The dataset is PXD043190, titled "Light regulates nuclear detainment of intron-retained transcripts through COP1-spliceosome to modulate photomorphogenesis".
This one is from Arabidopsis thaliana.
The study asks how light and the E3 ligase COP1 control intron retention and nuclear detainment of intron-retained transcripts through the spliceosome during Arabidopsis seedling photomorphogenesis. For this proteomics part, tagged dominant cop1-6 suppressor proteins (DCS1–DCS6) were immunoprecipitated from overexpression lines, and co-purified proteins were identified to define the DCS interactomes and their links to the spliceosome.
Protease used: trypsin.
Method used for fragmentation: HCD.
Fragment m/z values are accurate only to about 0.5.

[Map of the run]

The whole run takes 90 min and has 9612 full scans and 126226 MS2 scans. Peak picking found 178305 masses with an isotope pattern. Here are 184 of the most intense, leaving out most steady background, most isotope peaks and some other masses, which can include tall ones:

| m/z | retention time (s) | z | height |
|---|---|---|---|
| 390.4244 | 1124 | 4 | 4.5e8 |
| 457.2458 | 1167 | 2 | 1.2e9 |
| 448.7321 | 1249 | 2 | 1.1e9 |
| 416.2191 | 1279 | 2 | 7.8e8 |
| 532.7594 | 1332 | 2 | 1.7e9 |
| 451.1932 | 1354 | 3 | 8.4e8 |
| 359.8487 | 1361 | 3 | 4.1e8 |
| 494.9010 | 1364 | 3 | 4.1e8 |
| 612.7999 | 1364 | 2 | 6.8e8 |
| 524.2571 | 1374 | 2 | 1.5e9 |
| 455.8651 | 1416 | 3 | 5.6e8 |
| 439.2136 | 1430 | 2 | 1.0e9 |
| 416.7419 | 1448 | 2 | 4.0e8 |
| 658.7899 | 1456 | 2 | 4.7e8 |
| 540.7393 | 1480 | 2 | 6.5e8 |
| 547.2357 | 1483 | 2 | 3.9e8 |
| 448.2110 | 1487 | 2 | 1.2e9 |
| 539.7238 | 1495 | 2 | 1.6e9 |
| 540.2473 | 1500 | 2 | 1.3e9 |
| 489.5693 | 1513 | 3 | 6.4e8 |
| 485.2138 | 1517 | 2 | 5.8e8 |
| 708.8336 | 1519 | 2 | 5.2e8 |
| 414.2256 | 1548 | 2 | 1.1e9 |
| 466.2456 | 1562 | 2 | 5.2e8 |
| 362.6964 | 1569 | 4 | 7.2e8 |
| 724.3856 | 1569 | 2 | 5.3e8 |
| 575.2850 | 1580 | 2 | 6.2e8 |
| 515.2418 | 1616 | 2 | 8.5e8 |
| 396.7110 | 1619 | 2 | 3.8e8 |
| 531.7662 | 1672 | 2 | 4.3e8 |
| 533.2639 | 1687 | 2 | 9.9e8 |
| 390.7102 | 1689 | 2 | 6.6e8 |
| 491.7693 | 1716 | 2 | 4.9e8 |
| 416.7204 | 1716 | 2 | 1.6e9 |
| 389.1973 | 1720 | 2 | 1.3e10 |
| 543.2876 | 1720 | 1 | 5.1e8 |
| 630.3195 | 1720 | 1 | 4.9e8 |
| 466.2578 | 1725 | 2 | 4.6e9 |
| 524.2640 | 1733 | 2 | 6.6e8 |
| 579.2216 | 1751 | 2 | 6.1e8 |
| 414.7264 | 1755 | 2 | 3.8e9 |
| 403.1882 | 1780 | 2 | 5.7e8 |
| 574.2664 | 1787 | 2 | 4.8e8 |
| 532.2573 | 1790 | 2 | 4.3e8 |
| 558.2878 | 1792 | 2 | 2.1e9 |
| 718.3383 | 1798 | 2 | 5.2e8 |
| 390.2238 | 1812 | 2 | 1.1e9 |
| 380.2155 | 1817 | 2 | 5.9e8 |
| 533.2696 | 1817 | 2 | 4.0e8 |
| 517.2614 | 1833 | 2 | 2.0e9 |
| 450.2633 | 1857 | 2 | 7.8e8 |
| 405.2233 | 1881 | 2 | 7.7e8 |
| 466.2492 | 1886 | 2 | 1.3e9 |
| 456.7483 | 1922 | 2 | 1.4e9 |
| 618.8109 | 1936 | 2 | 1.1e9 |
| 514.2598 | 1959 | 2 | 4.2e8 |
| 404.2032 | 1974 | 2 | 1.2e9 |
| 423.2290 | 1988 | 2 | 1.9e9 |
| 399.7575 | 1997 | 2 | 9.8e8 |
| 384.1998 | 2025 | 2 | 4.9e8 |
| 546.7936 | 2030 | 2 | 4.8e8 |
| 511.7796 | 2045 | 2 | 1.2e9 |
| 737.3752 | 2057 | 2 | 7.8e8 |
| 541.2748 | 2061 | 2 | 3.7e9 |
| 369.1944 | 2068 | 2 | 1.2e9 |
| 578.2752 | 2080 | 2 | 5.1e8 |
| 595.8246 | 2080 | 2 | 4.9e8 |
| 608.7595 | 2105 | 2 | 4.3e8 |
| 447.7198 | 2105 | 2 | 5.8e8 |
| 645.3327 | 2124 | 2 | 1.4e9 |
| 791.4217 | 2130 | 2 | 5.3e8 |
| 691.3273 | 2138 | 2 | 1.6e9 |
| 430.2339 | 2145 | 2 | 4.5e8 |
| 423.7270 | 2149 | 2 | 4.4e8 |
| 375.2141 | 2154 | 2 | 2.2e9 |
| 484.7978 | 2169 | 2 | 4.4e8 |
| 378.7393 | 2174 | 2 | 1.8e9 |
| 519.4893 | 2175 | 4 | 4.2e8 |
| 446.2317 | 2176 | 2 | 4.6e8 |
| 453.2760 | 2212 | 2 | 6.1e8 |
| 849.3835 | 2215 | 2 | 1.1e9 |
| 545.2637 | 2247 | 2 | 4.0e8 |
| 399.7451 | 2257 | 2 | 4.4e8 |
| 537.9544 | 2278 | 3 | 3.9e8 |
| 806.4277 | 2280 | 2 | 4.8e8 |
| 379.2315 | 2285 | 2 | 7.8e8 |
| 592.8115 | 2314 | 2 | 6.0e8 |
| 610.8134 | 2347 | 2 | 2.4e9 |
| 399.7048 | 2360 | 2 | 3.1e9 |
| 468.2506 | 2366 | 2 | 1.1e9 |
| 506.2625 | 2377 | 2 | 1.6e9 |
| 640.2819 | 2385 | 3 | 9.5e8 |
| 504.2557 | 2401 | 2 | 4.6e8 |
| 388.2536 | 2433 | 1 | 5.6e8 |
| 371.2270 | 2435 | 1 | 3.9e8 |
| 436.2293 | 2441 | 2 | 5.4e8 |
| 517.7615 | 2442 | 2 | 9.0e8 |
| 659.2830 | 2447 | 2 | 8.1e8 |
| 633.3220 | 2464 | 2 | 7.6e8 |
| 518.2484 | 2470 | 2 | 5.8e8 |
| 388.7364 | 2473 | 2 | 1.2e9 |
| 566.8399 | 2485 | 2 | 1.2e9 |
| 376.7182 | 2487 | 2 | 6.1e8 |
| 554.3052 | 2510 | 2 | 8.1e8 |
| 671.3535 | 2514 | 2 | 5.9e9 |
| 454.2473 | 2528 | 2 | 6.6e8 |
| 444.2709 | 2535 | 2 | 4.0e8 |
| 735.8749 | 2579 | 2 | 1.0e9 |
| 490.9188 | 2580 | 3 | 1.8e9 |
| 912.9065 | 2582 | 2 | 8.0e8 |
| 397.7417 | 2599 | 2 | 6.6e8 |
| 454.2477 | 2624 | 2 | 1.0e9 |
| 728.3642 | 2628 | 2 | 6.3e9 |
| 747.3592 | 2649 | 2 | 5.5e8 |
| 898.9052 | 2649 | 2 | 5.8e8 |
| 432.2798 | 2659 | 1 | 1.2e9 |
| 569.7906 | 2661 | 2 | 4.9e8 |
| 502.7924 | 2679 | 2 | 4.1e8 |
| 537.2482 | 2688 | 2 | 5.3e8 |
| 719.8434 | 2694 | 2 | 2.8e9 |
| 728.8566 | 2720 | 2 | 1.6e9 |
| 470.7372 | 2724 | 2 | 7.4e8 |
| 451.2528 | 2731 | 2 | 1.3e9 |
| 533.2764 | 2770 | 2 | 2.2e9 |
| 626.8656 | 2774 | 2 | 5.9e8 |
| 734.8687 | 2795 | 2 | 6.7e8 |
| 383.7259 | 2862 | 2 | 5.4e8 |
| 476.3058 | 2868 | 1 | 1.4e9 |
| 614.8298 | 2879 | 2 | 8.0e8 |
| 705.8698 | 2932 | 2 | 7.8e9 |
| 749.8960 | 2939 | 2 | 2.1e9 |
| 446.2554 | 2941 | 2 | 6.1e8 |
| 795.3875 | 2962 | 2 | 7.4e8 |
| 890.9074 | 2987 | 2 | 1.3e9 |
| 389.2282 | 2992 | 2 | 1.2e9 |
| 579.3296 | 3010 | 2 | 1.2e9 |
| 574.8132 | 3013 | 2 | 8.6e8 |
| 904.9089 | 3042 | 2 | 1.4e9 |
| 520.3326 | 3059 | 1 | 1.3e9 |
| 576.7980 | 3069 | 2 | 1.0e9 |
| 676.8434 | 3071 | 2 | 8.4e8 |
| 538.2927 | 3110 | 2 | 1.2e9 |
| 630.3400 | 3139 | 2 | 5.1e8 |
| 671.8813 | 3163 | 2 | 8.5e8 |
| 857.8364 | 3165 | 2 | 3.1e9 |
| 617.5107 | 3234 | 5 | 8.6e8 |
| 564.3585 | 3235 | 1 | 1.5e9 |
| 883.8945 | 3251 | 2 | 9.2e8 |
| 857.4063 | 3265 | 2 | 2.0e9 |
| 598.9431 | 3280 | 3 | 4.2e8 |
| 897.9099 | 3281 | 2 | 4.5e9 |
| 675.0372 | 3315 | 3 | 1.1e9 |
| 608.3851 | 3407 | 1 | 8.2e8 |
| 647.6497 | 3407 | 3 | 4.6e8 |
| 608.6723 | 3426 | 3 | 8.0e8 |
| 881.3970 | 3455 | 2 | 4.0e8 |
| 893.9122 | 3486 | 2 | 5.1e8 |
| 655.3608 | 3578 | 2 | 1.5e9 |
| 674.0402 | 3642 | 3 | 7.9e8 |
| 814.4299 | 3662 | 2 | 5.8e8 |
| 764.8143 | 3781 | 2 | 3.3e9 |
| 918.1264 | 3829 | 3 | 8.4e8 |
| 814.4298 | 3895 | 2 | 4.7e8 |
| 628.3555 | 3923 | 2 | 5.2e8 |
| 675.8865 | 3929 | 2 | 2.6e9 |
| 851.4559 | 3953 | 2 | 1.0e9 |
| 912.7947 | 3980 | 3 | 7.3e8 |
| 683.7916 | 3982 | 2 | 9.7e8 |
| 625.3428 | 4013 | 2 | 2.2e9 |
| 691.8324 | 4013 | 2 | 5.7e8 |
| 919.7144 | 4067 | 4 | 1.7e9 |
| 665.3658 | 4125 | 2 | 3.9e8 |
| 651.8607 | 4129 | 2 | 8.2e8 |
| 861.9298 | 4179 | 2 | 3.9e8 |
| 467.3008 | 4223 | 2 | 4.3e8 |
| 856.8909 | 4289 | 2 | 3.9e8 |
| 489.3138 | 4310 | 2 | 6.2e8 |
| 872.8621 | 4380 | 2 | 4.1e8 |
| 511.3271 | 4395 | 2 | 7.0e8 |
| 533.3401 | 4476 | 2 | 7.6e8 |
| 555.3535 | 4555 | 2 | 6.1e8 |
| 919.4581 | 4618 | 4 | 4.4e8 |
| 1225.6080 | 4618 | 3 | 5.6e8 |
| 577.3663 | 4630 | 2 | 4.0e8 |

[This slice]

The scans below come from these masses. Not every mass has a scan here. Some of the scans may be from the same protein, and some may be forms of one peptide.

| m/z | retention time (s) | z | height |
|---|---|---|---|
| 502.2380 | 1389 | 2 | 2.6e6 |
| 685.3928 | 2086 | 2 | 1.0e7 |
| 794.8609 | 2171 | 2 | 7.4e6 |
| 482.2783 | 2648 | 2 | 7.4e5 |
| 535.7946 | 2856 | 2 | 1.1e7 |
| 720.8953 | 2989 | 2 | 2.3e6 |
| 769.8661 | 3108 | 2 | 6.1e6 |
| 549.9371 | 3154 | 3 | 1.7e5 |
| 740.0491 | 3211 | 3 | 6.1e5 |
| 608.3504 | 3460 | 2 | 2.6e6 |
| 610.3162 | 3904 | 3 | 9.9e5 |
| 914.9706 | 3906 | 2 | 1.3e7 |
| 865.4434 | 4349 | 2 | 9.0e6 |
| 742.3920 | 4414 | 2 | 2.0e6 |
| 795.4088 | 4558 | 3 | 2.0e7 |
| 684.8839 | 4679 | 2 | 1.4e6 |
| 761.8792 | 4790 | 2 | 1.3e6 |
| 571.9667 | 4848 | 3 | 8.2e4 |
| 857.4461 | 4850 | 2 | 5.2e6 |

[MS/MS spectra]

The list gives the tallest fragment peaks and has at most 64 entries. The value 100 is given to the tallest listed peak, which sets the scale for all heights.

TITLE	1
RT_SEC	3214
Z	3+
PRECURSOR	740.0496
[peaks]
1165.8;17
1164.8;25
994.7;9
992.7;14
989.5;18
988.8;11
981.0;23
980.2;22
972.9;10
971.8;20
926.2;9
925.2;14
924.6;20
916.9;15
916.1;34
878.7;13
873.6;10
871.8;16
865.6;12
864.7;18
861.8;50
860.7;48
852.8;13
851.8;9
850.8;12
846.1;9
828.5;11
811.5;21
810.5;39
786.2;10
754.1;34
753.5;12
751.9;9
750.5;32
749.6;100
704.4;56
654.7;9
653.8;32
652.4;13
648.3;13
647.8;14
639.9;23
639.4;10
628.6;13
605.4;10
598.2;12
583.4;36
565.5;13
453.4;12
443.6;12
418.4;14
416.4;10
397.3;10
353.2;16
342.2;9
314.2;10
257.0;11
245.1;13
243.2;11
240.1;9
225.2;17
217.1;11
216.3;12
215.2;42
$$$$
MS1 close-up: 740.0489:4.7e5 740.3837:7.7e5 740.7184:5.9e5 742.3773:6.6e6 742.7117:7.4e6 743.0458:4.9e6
Peptide call: EIQQTLVEIGDKDPSFVGSR, probability 99%
Source protein: Probable Ufm1-specific protease (At3g48380, Q9STL8)
Assigned peaks: y_7 (749.6), y_16^2 (860.7), a_2 (215.2), y_7 iso1 (750.5), y_11 (1164.8), y_17^2 or b_8-NH3 (924.6), y_8 (864.7), y_11 iso1 (1165.8), y_4 (418.4), y_9 (992.7), y_5 (565.5), y_6 (652.4), y_14^2 (753.5), y_8 iso1 (865.6), b_2 (243.2), y_18^2 (988.8)

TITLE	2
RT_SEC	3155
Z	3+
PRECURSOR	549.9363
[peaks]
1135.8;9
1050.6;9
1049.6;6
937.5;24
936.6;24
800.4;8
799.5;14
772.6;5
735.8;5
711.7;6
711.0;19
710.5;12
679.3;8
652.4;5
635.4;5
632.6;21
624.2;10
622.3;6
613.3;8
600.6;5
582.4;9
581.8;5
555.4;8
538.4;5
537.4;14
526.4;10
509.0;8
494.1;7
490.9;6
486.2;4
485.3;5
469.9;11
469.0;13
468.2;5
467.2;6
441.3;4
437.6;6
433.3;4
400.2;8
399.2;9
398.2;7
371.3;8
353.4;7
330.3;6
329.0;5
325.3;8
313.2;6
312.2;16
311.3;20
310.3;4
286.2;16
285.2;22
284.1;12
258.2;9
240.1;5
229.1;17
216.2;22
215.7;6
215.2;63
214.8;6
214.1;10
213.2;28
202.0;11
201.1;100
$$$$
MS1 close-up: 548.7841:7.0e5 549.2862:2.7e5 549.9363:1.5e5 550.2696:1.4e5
Peptide call: DLGVTILHGDLNDHE, probability 99%
Source protein: Isoflavone reductase homolog P3 (At1g75280, P52577)
Assigned peaks: a_2 (201.1), y_8 (936.6), y_2 (285.2), y_11^2 (632.6), b_2 (229.1), y_7 (799.5), y_8^2 (469.0), y_13^2 (710.5), a_3 (258.2), y_7 iso1 (800.4), y_9 (1049.6), y_10^2 (581.8)

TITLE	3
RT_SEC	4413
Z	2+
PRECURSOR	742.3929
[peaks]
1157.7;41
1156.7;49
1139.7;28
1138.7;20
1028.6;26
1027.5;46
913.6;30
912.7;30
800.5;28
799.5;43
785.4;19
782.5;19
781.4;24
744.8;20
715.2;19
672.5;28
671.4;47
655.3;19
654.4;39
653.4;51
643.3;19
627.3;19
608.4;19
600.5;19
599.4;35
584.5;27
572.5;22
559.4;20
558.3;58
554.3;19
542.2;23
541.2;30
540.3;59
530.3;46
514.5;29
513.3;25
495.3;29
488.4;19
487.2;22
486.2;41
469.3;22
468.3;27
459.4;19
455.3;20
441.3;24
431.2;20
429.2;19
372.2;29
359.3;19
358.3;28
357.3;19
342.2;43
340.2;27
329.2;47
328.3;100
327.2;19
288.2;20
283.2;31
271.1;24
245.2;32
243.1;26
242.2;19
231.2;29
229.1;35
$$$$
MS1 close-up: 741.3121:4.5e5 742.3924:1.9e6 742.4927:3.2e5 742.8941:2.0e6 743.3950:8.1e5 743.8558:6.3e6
Peptide call: AAGATWIQLDEPVL, probability 99%
Source protein: 5-methyltetrahydropteroyltriglutamate--homocysteine methyltransferase 1 (MS1, O50008)
Assigned peaks: y_3 (328.3), b_6-H2O (540.3), b_6 (558.3), b_7-H2O (653.4), b_11 (1156.7), b_7 (671.4), a_6 (530.3), b_10 (1027.5), b_8 (799.5), b_11 iso1 (1157.7), b_9 (912.7), b_5 (372.2), y_2 (231.2), b_8 iso1 (800.5), a_4 (243.1), b_10 iso1 (1028.6), b_4 (271.1), b_8-H2O (781.4), b_6 iso1 (559.4), b_11-H2O (1138.7), y_5-H2O (554.3)

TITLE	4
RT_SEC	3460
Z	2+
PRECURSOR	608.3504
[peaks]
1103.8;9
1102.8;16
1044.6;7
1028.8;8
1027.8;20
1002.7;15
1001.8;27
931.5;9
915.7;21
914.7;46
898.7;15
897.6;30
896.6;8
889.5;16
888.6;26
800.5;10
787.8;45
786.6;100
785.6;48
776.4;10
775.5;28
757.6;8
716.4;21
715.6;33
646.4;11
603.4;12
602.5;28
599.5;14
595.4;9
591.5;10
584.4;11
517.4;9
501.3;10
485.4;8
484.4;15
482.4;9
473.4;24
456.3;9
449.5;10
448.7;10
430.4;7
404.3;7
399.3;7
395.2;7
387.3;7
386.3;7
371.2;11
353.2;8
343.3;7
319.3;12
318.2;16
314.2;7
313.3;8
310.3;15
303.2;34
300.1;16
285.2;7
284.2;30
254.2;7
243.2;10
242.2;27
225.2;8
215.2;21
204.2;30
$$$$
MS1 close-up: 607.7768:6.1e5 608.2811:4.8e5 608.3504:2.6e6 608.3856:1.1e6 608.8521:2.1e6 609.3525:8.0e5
Peptide call: STLQALEGIVGK, probability 99%
Source protein: 5-methyltetrahydropteroyltriglutamate--homocysteine methyltransferase 1 (MS1, O50008)
Assigned peaks: y_8 (786.6), y_9 (914.7), y_8 iso1 (787.8), y_3 (303.2), y_7 (715.6), b_3-H2O (284.2), y_9-NH3 (897.6), y_2 (204.2), y_6 (602.5), y_5 (473.4), y_9 iso1 (915.7), y_10 (1027.8), b_5-NH3 (484.4), y_9-NH3 iso1 (898.7), p-H2O^2 (599.5), y_6 iso1 (603.4), b_8 (800.5), b_5 (501.3), b_9-NH3 or y_9-H2O (896.6), y_10 iso1 (1028.8), y_4-NH3 (399.3), b_4 (430.4)

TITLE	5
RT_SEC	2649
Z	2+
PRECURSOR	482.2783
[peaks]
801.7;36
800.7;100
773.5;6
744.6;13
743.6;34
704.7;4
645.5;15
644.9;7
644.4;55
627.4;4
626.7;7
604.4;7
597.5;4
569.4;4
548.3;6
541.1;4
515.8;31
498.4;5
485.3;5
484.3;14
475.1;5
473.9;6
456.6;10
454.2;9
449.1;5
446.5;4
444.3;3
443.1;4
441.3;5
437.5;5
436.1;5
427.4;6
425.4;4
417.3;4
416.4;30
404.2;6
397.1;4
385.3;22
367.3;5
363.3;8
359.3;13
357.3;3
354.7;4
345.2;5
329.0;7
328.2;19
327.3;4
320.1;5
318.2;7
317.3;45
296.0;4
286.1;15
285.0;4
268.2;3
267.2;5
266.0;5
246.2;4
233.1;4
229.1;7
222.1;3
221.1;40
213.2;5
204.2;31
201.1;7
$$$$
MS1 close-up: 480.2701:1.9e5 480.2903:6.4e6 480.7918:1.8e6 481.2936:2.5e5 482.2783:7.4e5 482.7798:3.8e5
Peptide call: YGVEVVIGK, probability 99%
Source protein: FAD dependent oxidoreductase domain-containing protein (AXX17_At5g67360, A0A178UIA1)
Assigned peaks: y_8 (800.7), y_6 (644.4), y_3 (317.3), b_2 (221.1), y_8 iso1 (801.7), y_7 (743.6), y_2 (204.2), y_4 (416.4), y_7 iso1 (744.6), b_5 (548.3), y_5-NH3 (498.4), y_4 iso1 (417.3)

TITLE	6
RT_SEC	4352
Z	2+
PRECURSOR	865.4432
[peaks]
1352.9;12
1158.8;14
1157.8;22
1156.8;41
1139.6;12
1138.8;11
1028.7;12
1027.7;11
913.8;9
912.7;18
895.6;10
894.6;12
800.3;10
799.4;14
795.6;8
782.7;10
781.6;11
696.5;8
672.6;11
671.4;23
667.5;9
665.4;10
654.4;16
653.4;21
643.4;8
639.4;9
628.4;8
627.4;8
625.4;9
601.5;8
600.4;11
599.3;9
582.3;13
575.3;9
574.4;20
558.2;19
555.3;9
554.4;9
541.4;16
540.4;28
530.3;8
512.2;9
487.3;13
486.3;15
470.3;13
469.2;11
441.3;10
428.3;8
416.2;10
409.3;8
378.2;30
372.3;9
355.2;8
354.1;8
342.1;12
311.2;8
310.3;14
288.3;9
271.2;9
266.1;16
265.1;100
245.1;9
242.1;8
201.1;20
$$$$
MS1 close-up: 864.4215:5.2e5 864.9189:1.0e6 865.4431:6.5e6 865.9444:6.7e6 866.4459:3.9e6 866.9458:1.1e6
Against scan 3, the neutral mass is about 246.10 Da heavier. The peaks in common include that scan's b_4, b_5, b_6, b_7, b_8, b_10 and b_11. Shifted by that mass: scan 3's y_3 to 574.4 (y_5 here).
Peptide call: AAGATWIQLDEPVLVM(ox), probability 99%
Source protein: 5-methyltetrahydropteroyltriglutamate--homocysteine methyltransferase 1 (MS1, O50008)
Assigned peaks: y_2 (265.1), b_11 (1156.8), y_3 (378.2), b_6-H2O (540.4), b_7 (671.4), b_11 iso1 (1157.8), b_7-H2O (653.4), y_5 (574.4), b_6 (558.2), b_8 (799.4), b_11-NH3 (1139.6), b_9-H2O (894.6), b_13 (1352.9), b_7 iso1 (672.6), b_10 (1027.7), b_8 iso1 (800.3), b_5 (372.3), b_4 (271.2), y_5 iso1 (575.3), a_7 (643.4), a_6 (530.3), b_5-H2O (354.1)

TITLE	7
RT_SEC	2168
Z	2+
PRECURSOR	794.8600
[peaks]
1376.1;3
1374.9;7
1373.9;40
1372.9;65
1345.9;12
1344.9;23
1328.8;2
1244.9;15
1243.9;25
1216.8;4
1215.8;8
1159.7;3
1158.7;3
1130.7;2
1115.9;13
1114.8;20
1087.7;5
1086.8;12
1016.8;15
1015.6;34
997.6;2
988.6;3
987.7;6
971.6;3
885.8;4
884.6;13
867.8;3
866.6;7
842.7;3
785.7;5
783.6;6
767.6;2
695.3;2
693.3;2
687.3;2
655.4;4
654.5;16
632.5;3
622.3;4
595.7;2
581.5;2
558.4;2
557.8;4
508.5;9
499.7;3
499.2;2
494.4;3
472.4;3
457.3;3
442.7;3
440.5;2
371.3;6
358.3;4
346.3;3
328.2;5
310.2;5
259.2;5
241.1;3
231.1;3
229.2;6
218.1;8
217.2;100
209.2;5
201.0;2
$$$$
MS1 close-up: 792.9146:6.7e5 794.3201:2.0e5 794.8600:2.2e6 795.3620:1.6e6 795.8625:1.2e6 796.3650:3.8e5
Peptide call: VDRPADETMVEEPT, probability 99%
Source protein: Small ribosomal subunit protein eS1y (RPS3AB, Q42262)
Assigned peaks: y_2 (217.2), b_12 (1372.9), b_12 iso1 (1373.9), b_9 (1015.6), b_11 (1243.9), a_12 (1344.9), b_10 (1114.8), b_6 (654.5), b_9 iso1 (1016.8), b_11 iso1 (1244.9), b_10 iso1 (1115.9), b_8 (884.6), a_10 (1086.8), b_9^2 (508.5), a_11 (1215.8), b_8-H2O (866.6), b_7 (783.6), a_9 (987.7), b_3 (371.3), b_8 iso1 (885.8), b_6 iso1 (655.4), y_3 (346.3), b_9-H2O (997.6), a_4 (440.5)

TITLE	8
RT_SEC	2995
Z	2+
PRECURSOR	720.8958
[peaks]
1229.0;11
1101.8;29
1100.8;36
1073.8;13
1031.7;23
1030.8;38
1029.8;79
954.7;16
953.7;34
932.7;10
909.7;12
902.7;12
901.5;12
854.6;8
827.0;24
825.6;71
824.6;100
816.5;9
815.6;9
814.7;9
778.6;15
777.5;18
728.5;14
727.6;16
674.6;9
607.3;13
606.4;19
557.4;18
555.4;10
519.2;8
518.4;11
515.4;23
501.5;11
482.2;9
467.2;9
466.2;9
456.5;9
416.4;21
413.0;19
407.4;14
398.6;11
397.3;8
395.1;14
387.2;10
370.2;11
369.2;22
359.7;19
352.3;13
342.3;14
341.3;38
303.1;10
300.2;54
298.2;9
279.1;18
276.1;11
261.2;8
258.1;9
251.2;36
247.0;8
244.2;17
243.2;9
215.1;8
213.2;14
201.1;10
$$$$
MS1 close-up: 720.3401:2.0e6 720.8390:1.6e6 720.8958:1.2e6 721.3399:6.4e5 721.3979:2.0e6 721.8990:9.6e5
Peptide call: LVQFEPGLTSPPR, probability 99%
Source protein: Isoflavone reductase homolog P3 (At1g75280, P52577)
Assigned peaks: y_8 (824.6), b_3 (341.3), y_10 (1100.8), y_9 (953.7), y_10 iso1 (1101.8), y_3 (369.2), y_8^2 (413.0), y_5 (557.4), y_9 iso1 (954.7), y_7 (727.6), b_2 (213.2), y_3-NH3 (352.3), y_4 (456.5)

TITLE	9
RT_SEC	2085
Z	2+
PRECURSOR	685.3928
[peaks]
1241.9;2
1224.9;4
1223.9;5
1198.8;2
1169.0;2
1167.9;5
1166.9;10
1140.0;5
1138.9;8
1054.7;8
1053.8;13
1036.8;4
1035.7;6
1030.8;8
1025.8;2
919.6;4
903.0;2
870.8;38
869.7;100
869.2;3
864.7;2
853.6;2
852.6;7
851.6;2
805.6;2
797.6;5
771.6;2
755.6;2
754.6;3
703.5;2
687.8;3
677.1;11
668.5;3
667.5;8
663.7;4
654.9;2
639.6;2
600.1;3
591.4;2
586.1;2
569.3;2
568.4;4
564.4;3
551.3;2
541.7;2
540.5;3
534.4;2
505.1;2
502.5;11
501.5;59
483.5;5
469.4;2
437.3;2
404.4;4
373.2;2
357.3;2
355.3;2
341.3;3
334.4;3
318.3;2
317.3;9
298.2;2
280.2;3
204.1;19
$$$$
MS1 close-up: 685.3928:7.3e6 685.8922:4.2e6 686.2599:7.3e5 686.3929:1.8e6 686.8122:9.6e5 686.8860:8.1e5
Peptide call: RLAQVVSDPSLGK, probability 99%
Source protein: Protochlorophyllide reductase C, chloroplastic (PORC, O48741)
Assigned peaks: b_8 (869.7), y_5 (501.5), b_8 iso1 (870.8), y_2 (204.1), b_10 (1053.8), y_5 iso1 (502.5), b_11 (1166.9), y_3 (317.3), b_10 iso1 (1054.7), b_6 (667.5), b_8-NH3 (852.6), b_10-H2O (1035.7), b_12 (1223.9), y_5-H2O (483.5), b_11 iso1 (1167.9), b_5 (568.4), y_4 (404.4), b_12 iso1 (1224.9), b_7 (754.6), a_5 (540.5), b_3 (341.3), b_6 iso1 (668.5), b_8-NH3 iso1 (853.6), y_7 (703.5), b_5 iso1 (569.3), b_7 iso1 (755.6)

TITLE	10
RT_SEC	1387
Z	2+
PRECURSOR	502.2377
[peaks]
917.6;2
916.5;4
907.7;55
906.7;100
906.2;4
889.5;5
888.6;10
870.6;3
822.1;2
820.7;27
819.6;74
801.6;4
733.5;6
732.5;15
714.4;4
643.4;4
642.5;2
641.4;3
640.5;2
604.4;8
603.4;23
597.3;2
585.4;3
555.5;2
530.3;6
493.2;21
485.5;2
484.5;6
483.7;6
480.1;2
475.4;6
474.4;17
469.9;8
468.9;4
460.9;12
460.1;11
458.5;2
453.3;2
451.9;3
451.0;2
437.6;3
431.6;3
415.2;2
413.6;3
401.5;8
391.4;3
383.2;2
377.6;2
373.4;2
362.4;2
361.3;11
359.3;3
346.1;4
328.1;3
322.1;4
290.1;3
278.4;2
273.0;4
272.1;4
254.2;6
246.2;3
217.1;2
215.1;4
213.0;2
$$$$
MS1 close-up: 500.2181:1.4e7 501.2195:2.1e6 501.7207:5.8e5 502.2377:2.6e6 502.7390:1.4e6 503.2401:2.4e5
Peptide call: PSSEEIADR, probability 99%
Source protein: 5-methyltetrahydropteroyltriglutamate--homocysteine methyltransferase 1 (MS1, O50008)
Assigned peaks: y_8 (906.7), y_7 (819.6), y_8 iso1 (907.7), y_7 iso1 (820.7), y_5 (603.4), p-H2O^2 (493.2), y_4 (474.4), y_6 (732.5), y_3 (361.3), y_8-H2O (888.6), y_7-H2O^2 or b_4 (401.5), y_5 iso1 (604.4), b_3-H2O (254.2), b_5 (530.3), y_6 iso1 (733.5), y_4 iso1 (475.4), b_6 (643.4), y_5-H2O (585.4), b_4-H2O (383.2), y_3 iso1 (362.4)

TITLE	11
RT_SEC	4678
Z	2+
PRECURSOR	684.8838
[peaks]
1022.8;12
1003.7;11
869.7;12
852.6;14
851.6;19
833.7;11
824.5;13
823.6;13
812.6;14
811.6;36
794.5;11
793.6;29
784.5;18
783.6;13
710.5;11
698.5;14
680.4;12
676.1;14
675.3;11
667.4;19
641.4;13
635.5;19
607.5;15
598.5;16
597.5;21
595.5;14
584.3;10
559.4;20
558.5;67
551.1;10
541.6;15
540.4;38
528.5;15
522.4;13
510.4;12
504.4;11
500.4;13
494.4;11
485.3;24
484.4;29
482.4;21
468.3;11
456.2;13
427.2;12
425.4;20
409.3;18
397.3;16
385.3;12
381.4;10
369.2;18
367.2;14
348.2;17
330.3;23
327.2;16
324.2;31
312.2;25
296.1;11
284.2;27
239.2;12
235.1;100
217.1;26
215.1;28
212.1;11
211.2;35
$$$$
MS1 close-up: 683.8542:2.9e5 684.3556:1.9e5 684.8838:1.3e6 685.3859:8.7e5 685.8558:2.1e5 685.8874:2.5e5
Peptide call: GLLTDPTLPLLTD, probability 99%
Source protein: Chloroplastic import inner membrane translocase subunit HP30-1 (HP30-1, Q9SCK3)
Assigned peaks: y_2 (235.1), y_5 (558.5), y_5-H2O (540.4), b_8 (811.6), b_3 (284.2), y_2-H2O (217.1), y_3-H2O (330.3), b_5-H2O (482.4), b_6 (597.5), y_5 iso1 (559.4), y_3 (348.2), p-H2O^2 (676.1), b_8 iso1 (812.6), b_7 (698.5), b_4-H2O (367.2), b_5 (500.4), b_7-H2O (680.4), y_8 (869.7), b_4 (385.3), b_10-H2O (1003.7)

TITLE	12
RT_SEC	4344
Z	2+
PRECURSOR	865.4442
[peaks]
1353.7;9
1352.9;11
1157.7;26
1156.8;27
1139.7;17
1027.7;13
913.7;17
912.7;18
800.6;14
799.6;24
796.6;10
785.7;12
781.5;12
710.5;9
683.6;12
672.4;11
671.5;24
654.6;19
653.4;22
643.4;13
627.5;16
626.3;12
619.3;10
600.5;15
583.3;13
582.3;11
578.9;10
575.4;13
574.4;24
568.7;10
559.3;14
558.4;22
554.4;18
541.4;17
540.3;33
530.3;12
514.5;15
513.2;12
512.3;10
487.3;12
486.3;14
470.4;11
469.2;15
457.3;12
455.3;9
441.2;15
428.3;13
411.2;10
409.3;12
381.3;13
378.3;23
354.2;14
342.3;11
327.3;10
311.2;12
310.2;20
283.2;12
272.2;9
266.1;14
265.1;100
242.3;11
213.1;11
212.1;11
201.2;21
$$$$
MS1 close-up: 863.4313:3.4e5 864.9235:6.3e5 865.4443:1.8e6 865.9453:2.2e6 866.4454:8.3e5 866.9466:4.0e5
Same precursor as scan 6 and at about the same time. The peaks in common include scan 6's b_7, b_8, b_10, b_11, b_13, y_2, y_3 and y_5.
Peptide call: AAGATWIQLDEPVLVM(ox), probability 99%
Source protein: 5-methyltetrahydropteroyltriglutamate--homocysteine methyltransferase 1 (MS1, O50008)
Assigned peaks: y_2 (265.1), b_6-H2O (540.3), b_11 (1156.8), y_5 (574.4), b_8 (799.6), b_7 (671.5), y_3 (378.3), b_6 (558.4), b_7-H2O (653.4), b_9 (912.7), b_11-NH3 (1139.7), b_8 iso1 (800.6), b_5-H2O (354.2), b_10 (1027.7), a_7 (643.4), a_6 (530.3), b_8-H2O (781.5), b_13 (1352.9), b_7 iso1 (672.4), b_13 iso1 (1353.7)

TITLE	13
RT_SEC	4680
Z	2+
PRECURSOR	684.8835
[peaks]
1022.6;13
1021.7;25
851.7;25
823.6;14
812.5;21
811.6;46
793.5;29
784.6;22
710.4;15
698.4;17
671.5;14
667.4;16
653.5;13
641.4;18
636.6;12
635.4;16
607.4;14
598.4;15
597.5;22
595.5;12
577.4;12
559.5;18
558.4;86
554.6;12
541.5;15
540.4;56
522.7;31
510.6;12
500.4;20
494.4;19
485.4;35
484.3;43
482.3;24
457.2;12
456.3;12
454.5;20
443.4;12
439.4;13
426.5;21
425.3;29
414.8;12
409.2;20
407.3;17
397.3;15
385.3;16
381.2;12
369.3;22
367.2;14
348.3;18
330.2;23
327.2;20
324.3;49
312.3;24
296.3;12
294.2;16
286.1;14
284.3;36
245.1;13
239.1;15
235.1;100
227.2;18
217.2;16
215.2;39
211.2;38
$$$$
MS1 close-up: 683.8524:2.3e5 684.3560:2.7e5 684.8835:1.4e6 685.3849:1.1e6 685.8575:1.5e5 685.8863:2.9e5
The same precursor as scan 11 and at about the same time. Recurring here: scan 11's b_4, b_5, b_6, b_7, b_8, y_2, y_3 and y_5.
Peptide call: GLLTDPTLPLLTD, probability 99%
Source protein: Chloroplastic import inner membrane translocase subunit HP30-1 (HP30-1, Q9SCK3)
Assigned peaks: y_2 (235.1), y_5 (558.4), b_8 (811.6), b_3 (284.3), b_8-H2O (793.5), b_10 (1021.7), b_5-H2O (482.3), b_6 (597.5), b_8 iso1 (812.5), b_5 (500.4), y_3 (348.3), y_5 iso1 (559.5), b_7 (698.4), y_2-H2O (217.2), b_4 (385.3), b_4-H2O (367.2), y_6 (671.5), b_10 iso1 (1022.6), y_4-H2O (443.4)

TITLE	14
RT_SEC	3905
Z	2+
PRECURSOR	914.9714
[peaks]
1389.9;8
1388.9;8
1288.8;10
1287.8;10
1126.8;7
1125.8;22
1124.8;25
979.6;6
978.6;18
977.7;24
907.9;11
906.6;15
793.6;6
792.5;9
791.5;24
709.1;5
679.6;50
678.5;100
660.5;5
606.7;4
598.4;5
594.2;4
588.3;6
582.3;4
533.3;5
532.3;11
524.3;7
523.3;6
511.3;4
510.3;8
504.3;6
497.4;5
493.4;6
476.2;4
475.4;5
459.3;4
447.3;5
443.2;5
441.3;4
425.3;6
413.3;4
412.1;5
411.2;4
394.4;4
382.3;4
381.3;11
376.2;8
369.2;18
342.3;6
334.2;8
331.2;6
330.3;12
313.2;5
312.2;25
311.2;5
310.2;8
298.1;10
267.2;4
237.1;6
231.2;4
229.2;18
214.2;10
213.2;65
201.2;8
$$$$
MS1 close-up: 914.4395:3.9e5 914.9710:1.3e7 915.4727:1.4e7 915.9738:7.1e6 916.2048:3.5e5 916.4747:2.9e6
Peptide call: VLVETYFADIPAEAYK, probability 99%
Source protein: 5-methyltetrahydropteroyltriglutamate--homocysteine methyltransferase 1 (MS1, O50008) (or a close relative)
Assigned peaks: y_6 (678.5), b_2 (213.2), y_6 iso1 (679.6), b_3 (312.2), y_10 (1124.8), y_9 (977.7), y_7 (791.5), y_10 iso1 (1125.8), y_9 iso1 (978.6), y_8 (906.6), y_3 (381.3), y_11 iso1 (1288.8), y_11 (1287.8), y_7 iso1 (792.5), y_12 (1388.9), y_2 (310.2), y_12 iso1 (1389.9), y_4 (510.3), b_5-H2O (524.3), y_4-NH3 (493.4), b_4 (441.3), y_3 iso1 (382.3)

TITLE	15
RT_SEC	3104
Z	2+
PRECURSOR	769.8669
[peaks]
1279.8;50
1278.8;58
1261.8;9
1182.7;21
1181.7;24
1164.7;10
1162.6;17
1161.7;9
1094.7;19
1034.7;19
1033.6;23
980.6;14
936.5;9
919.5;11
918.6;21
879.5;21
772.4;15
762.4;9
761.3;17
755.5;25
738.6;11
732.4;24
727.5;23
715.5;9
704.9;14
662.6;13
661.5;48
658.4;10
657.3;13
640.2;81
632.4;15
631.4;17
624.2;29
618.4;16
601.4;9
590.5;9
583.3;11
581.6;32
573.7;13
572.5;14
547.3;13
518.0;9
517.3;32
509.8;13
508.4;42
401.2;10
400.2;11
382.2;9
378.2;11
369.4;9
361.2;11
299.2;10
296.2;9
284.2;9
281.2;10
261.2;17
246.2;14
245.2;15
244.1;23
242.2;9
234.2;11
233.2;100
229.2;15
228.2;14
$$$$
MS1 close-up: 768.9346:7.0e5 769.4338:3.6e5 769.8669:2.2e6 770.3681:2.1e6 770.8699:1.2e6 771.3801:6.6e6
Peptide call: FIPSNTFAHYDQV, probability 99%
Source protein: 5-methyltetrahydropteroyltriglutamate--homocysteine methyltransferase 1 (MS1, O50008)
Assigned peaks: a_2 (233.2), y_11^2 (640.2), y_11 (1278.8), y_11 iso1 (1279.8), y_5 (661.5), b_9^2 (508.4), y_6 (732.4), y_10 (1181.7), y_7 (879.5), y_10 iso1 (1182.7), y_9 (1094.7), p-H2O^2 (761.3), b_2 (261.2), y_2-NH3 (229.2), y_8 (980.6), y_5 iso1 (662.6), y_3 (361.2), b_10-NH3 (1161.7)

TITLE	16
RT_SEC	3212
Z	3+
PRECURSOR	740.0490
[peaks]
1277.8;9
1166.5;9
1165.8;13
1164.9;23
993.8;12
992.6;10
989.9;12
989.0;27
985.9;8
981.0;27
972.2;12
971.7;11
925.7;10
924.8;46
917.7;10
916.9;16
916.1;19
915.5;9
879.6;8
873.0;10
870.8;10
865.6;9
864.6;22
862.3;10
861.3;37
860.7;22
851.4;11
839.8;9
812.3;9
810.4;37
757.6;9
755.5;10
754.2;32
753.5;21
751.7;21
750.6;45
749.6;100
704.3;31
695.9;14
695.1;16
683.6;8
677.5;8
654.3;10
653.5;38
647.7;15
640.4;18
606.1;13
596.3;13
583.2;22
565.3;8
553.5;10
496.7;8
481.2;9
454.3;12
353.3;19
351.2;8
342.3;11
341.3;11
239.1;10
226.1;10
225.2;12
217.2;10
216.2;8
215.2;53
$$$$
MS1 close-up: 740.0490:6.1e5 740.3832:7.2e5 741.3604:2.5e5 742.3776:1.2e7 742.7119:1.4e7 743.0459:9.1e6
Same precursor as scan 1 and at about the same time. The peaks in common include scan 1's y_5, y_7, y_8, y_9, y_11, y_14^2, y_16^2 and y_18^2.
Peptide call: EIQQTLVEIGDKDPSFVGSR, probability 99%
Source protein: Probable Ufm1-specific protease (At3g48380, Q9STL8)
Assigned peaks: y_7 (749.6), a_2 (215.2), y_17^2 (924.8), y_7 iso1 (750.6), y_15^2 (810.4), y_13^2 (704.3), y_18^2 (989.0), y_11 (1164.9), y_8 (864.6), y_16^2 (860.7), y_11^2 (583.2), y_14^2 (753.5), b_3-H2O (353.3), y_11 iso1 (1165.8), b_2-H2O (225.2), y_9 (992.6), y_8 iso1 (865.6), y_12 (1277.8), y_5 (565.3)

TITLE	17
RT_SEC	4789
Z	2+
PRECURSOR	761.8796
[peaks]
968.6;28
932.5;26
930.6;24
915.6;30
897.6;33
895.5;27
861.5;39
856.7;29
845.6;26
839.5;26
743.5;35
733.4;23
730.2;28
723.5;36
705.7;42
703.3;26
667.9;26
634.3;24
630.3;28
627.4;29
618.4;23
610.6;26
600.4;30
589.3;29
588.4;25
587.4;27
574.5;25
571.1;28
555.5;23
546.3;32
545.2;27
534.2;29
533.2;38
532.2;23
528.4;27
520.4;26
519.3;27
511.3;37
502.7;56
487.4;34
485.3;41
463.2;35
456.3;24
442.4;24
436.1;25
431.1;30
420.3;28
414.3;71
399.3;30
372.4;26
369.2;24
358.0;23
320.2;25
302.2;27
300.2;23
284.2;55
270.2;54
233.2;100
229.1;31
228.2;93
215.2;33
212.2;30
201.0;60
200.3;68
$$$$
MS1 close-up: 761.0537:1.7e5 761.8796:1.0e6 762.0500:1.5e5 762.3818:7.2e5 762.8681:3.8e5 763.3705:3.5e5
Peptide call: NIWANDFAASLSTL, probability 99%
Source protein: 5-methyltetrahydropteroyltriglutamate--homocysteine methyltransferase 1 (MS1, O50008)
Assigned peaks: y_2 (233.2), b_2 (228.2), b_3 (414.3), a_2 (200.3), b_4 (485.3), b_7 (861.5), y_3-H2O (302.2), b_8 (932.5), y_3 (320.2)

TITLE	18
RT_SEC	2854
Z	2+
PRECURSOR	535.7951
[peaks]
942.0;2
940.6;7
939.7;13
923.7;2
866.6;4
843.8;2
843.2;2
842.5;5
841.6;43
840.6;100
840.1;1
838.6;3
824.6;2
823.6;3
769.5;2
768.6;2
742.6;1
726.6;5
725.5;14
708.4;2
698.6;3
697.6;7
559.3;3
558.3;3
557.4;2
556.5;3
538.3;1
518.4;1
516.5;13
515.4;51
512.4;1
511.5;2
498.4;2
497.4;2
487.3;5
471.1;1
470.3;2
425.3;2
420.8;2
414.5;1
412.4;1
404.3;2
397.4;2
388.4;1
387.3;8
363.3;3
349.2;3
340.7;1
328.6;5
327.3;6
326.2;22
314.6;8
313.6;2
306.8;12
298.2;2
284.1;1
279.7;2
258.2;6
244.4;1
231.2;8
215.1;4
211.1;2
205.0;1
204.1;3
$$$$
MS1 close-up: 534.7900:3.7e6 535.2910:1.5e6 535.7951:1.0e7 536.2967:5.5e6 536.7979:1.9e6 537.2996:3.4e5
Peptide call: RTEQPLDVL, probability 99%
Source protein: Protochlorophyllide reductase C, chloroplastic (PORC, O48741)
Assigned peaks: b_7 (840.6), b_4 (515.4), b_7 iso1 (841.6), b_6 (725.5), b_4 iso1 (516.5), b_8 (939.7), b_5^2 (306.8), y_2 (231.2), b_3 (387.3), b_8 iso1 (940.6), a_6 (697.6), b_2 (258.2), b_6 iso1 (726.6), b_7-NH3 (823.6), y_5 (556.5), b_7-NH3 iso1 (824.6), b_3 iso1 (388.4)

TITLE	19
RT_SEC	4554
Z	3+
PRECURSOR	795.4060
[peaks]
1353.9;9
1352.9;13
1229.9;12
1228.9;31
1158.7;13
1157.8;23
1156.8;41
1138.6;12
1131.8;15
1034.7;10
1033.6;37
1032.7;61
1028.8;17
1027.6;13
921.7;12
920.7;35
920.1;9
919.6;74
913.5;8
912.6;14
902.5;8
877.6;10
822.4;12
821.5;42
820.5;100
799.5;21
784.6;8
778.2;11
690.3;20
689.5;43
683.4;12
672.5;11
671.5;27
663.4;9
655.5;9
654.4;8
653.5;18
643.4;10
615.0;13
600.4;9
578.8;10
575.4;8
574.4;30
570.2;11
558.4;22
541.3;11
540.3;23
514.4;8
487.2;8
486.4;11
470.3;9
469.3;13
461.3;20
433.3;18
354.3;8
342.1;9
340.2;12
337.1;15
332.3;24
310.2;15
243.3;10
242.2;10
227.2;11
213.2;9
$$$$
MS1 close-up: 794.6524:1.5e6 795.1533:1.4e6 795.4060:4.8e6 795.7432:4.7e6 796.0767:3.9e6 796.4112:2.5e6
Compared with scan 3, this peptide measures about 900.42 Da heavier. The peaks in common include scan 3's b_6, b_7, b_8, b_9, b_10 and b_11. Moved by the same mass: scan 3's y_2 to 1131.8 (y_10 here), y_3 to 1228.9 (y_11 here).
Peptide call: AAGATWIQLDEPVLVMDLEGQK, probability 99%
Source protein: 5-methyltetrahydropteroyltriglutamate--homocysteine methyltransferase 1 (MS1, O50008)
Assigned peaks: y_7 (820.5), y_8 (919.6), y_9 (1032.7), y_6 (689.5), y_7 iso1 (821.5), b_11 (1156.8), y_9 iso1 (1033.6), y_11 (1228.9), y_5 (574.4), b_7 (671.5), y_3 (332.3), b_11 iso1 (1157.8), b_6-H2O (540.3), b_6 (558.4), b_8 (799.5), y_4 (461.3), y_6 iso1 (690.3), b_7-H2O (653.5), y_10 (1131.8), b_9 (912.6), b_10 (1027.6), b_13 (1352.9), y_11^2 (615.0), b_11-H2O (1138.6), y_11 iso1 (1229.9), a_7 (643.4), b_11^2 (578.8), a_4 (243.3), b_13 iso1 (1353.9), b_5-H2O (354.3), y_5 iso1 (575.4), b_7-H2O iso1 (654.4), b_10^2 (514.4), y_8-NH3 (902.5), b_9 iso1 (913.5)

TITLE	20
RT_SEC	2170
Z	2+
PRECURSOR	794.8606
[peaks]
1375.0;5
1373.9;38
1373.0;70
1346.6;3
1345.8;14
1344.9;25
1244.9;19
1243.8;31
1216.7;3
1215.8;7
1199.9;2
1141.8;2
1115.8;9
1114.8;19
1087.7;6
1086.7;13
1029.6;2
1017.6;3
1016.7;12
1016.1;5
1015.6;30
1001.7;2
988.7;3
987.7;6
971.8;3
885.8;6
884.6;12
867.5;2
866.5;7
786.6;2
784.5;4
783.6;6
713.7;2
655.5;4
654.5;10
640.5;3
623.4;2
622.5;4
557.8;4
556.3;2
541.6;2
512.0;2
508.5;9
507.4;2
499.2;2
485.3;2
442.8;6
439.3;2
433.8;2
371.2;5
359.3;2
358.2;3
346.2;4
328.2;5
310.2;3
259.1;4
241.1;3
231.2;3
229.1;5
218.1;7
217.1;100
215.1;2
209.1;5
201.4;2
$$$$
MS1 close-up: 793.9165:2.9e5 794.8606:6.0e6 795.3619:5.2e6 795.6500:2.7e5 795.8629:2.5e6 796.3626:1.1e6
The same precursor as scan 7 and at about the same time. The peaks in common include scan 7's b_8, b_9, b_9^2, b_10, b_11, b_12, y_2 and y_3.
Peptide call: VDRPADETMVEEPT, probability 99%
Source protein: Small ribosomal subunit protein eS1y (RPS3AB, Q42262)
Assigned peaks: y_2 (217.1), b_12 (1373.0), b_12 iso1 (1373.9), b_11 (1243.8), b_9 (1015.6), a_12 (1344.9), b_11 iso1 (1244.9), b_10 (1114.8), a_10 (1086.7), b_8 (884.6), b_6 (654.5), b_9^2 (508.5), b_10 iso1 (1115.8), b_8-H2O (866.5), a_11 (1215.8), a_9 (987.7), b_7 (783.6), b_3 (371.2), y_3 (346.2), b_6 iso1 (655.5), b_7 iso1 (784.5)

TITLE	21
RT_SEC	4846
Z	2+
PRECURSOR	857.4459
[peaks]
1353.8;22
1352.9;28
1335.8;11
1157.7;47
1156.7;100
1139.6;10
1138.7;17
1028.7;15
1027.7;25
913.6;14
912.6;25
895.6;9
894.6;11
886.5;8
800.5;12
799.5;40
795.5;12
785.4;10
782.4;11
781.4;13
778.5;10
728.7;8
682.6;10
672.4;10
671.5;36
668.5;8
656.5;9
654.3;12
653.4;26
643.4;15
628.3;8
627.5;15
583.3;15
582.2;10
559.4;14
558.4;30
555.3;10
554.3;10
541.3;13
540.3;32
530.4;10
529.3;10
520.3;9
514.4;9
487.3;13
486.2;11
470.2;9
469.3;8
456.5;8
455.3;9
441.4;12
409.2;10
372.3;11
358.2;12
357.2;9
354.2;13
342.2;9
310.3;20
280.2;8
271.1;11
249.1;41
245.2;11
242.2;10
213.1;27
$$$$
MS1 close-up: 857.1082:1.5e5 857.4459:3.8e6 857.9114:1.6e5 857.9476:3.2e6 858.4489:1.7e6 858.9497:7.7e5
Relative to scan 6, this peptide measures about 15.99 Da lighter. The peaks in common include that scan's b_5, b_7, b_8, b_10 and b_13. Shifted by that mass: that scan's y_2 to 249.1.
Peptide call: AAGATWIQLDEPVLVM, probability 99%
Source protein: 5-methyltetrahydropteroyltriglutamate--homocysteine methyltransferase 1 (MS1, O50008)
Assigned peaks: y_10 (1156.7), y_10 iso1 (1157.7), y_2 (249.1), b_8 (799.5), b_7 (671.5), b_6-H2O or y_5-H2O (540.3), b_6 or y_5 (558.4), b_13 (1352.9), b_7-H2O (653.4), b_10 (1027.7), b_9 (912.6), b_13 iso1 (1353.8), b_11-H2O or y_10-H2O (1138.7), a_7 (643.4), b_10 iso1 (1028.7), b_9 iso1 (913.6), b_5-H2O (354.2), b_8-H2O (781.4), b_7-H2O iso1 (654.3), b_8 iso1 (800.5), b_9-H2O (894.6), b_13-NH3 (1335.8), b_5 (372.3), b_7 iso1 (672.4)

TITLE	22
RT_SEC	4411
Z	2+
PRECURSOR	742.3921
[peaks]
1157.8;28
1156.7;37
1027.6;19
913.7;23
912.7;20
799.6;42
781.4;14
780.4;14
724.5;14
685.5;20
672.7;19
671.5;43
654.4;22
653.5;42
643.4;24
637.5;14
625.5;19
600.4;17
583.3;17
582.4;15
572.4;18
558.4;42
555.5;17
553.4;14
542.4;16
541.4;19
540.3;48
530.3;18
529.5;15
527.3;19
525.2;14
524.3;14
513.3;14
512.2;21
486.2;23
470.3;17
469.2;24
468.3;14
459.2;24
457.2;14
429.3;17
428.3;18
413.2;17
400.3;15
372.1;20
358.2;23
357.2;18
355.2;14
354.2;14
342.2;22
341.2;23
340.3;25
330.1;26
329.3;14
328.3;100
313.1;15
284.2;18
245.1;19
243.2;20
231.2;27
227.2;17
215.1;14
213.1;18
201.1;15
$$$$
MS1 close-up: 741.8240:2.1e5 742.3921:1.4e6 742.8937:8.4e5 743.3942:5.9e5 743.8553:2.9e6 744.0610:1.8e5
Same precursor as scan 3 and at about the same time. The peaks in common include that scan's b_6, b_7, b_8, b_9, b_10, b_11 and y_3.
Peptide call: AAGATWIQLDEPVL, probability 99%
Source protein: 5-methyltetrahydropteroyltriglutamate--homocysteine methyltransferase 1 (MS1, O50008)
Assigned peaks: y_3 (328.3), b_6-H2O (540.3), b_7 (671.5), b_7-H2O (653.5), b_8 (799.6), b_6 (558.4), b_11 (1156.7), b_11 iso1 (1157.8), b_7-H2O iso1 (654.4), b_9 (912.7), y_6 (685.5), b_6-H2O iso1 (541.4), b_10 (1027.6), a_6 (530.3), y_5 (572.4)

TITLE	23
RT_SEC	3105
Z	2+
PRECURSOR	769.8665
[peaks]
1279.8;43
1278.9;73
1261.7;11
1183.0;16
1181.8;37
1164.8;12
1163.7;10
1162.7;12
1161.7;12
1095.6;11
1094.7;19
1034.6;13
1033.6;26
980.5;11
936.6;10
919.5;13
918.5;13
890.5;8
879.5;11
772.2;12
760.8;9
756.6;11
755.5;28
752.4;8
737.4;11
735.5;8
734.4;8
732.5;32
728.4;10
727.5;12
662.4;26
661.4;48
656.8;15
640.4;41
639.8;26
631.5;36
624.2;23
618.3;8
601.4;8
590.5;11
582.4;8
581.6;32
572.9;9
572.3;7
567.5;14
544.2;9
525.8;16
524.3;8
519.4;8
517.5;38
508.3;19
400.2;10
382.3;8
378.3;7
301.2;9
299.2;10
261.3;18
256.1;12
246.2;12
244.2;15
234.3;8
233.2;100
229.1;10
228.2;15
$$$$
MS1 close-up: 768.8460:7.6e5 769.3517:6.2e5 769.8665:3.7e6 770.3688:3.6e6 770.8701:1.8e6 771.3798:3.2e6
Same precursor as scan 15 and at about the same time. Shared peaks include scan 15's b_2, y_5, y_6, y_7, y_8, y_9, y_10 and y_11.
Peptide call: FIPSNTFAHYDQV, probability 99%
Source protein: 5-methyltetrahydropteroyltriglutamate--homocysteine methyltransferase 1 (MS1, O50008)
Assigned peaks: a_2 (233.2), y_11 (1278.9), y_5 (661.4), y_11 iso1 (1279.8), y_10 (1181.8), y_6 (732.5), y_5 iso1 (662.4), y_9 (1094.7), b_2 (261.3), b_10-NH3 (1161.7), y_2 (246.2), y_7 (879.5), y_8 (980.5), y_9 iso1 (1095.6), y_11-NH3 (1261.7), p-H2O^2 (760.8), y_4 (524.3)

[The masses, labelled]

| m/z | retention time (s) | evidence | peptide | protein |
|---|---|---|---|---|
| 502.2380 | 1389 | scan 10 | PSSEEIADR | MS1 |
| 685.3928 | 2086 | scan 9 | RLAQVVSDPSLGK | PORC |
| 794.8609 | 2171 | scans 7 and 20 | VDRPADETMVEEPT | RPS3AB |
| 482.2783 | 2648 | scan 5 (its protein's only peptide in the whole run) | YGVEVVIGK | FAD dependent oxidoreductase domain-containing protein (A0A178UIA1) (rests on one peptide) |
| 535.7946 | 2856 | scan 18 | RTEQPLDVL | PORC |
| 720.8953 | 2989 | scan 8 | LVQFEPGLTSPPR | At1g75280 |
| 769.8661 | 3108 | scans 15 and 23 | FIPSNTFAHYDQV | MS1 |
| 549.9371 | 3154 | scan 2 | DLGVTILHGDLNDHE | At1g75280 |
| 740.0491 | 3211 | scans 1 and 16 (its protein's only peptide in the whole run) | EIQQTLVEIGDKDPSFVGSR | At3g48380 (rests on one peptide) |
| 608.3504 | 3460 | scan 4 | STLQALEGIVGK | MS1 |
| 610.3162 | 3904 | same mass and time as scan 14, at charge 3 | VLVETYFADIPAEAYK | MS1 (or a close relative) |
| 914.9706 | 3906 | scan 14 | VLVETYFADIPAEAYK | MS1 (or a close relative) |
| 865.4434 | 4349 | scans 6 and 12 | AAGATWIQLDEPVLVM(ox) | MS1 |
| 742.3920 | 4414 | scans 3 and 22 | AAGATWIQLDEPVL | MS1 |
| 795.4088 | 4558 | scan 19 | AAGATWIQLDEPVLVMDLEGQK | MS1 |
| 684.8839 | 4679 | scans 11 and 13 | GLLTDPTLPLLTD | HP30-1 |
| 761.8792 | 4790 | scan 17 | NIWANDFAASLSTL | MS1 |
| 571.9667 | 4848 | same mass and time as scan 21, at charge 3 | AAGATWIQLDEPVLVM | MS1 |
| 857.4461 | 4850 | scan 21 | AAGATWIQLDEPVLVM | MS1 |

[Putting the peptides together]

- Scans 2 and 8: 2 peptides of Isoflavone reductase homolog P3 (At1g75280, P52577). These scans cover residues 55-69 and 164-176 of its 310 residues.
- Scans 3, 4, 6, 10, 12, 14, 15, 17, 19, 21, 22 and 23: 8 peptides of 5-methyltetrahydropteroyltriglutamate--homocysteine methyltransferase 1 (MS1, O50008). These scans cover residues 56-68, 197-218, 238-253, 297-319 and 706-714 of its 765 residues. 1 of the peptides could also come from a close relative.
- Scans 9 and 18: 2 peptides of Protochlorophyllide reductase C, chloroplastic (PORC, O48741). These scans cover residues 163-171 and 347-359 of its 401 residues.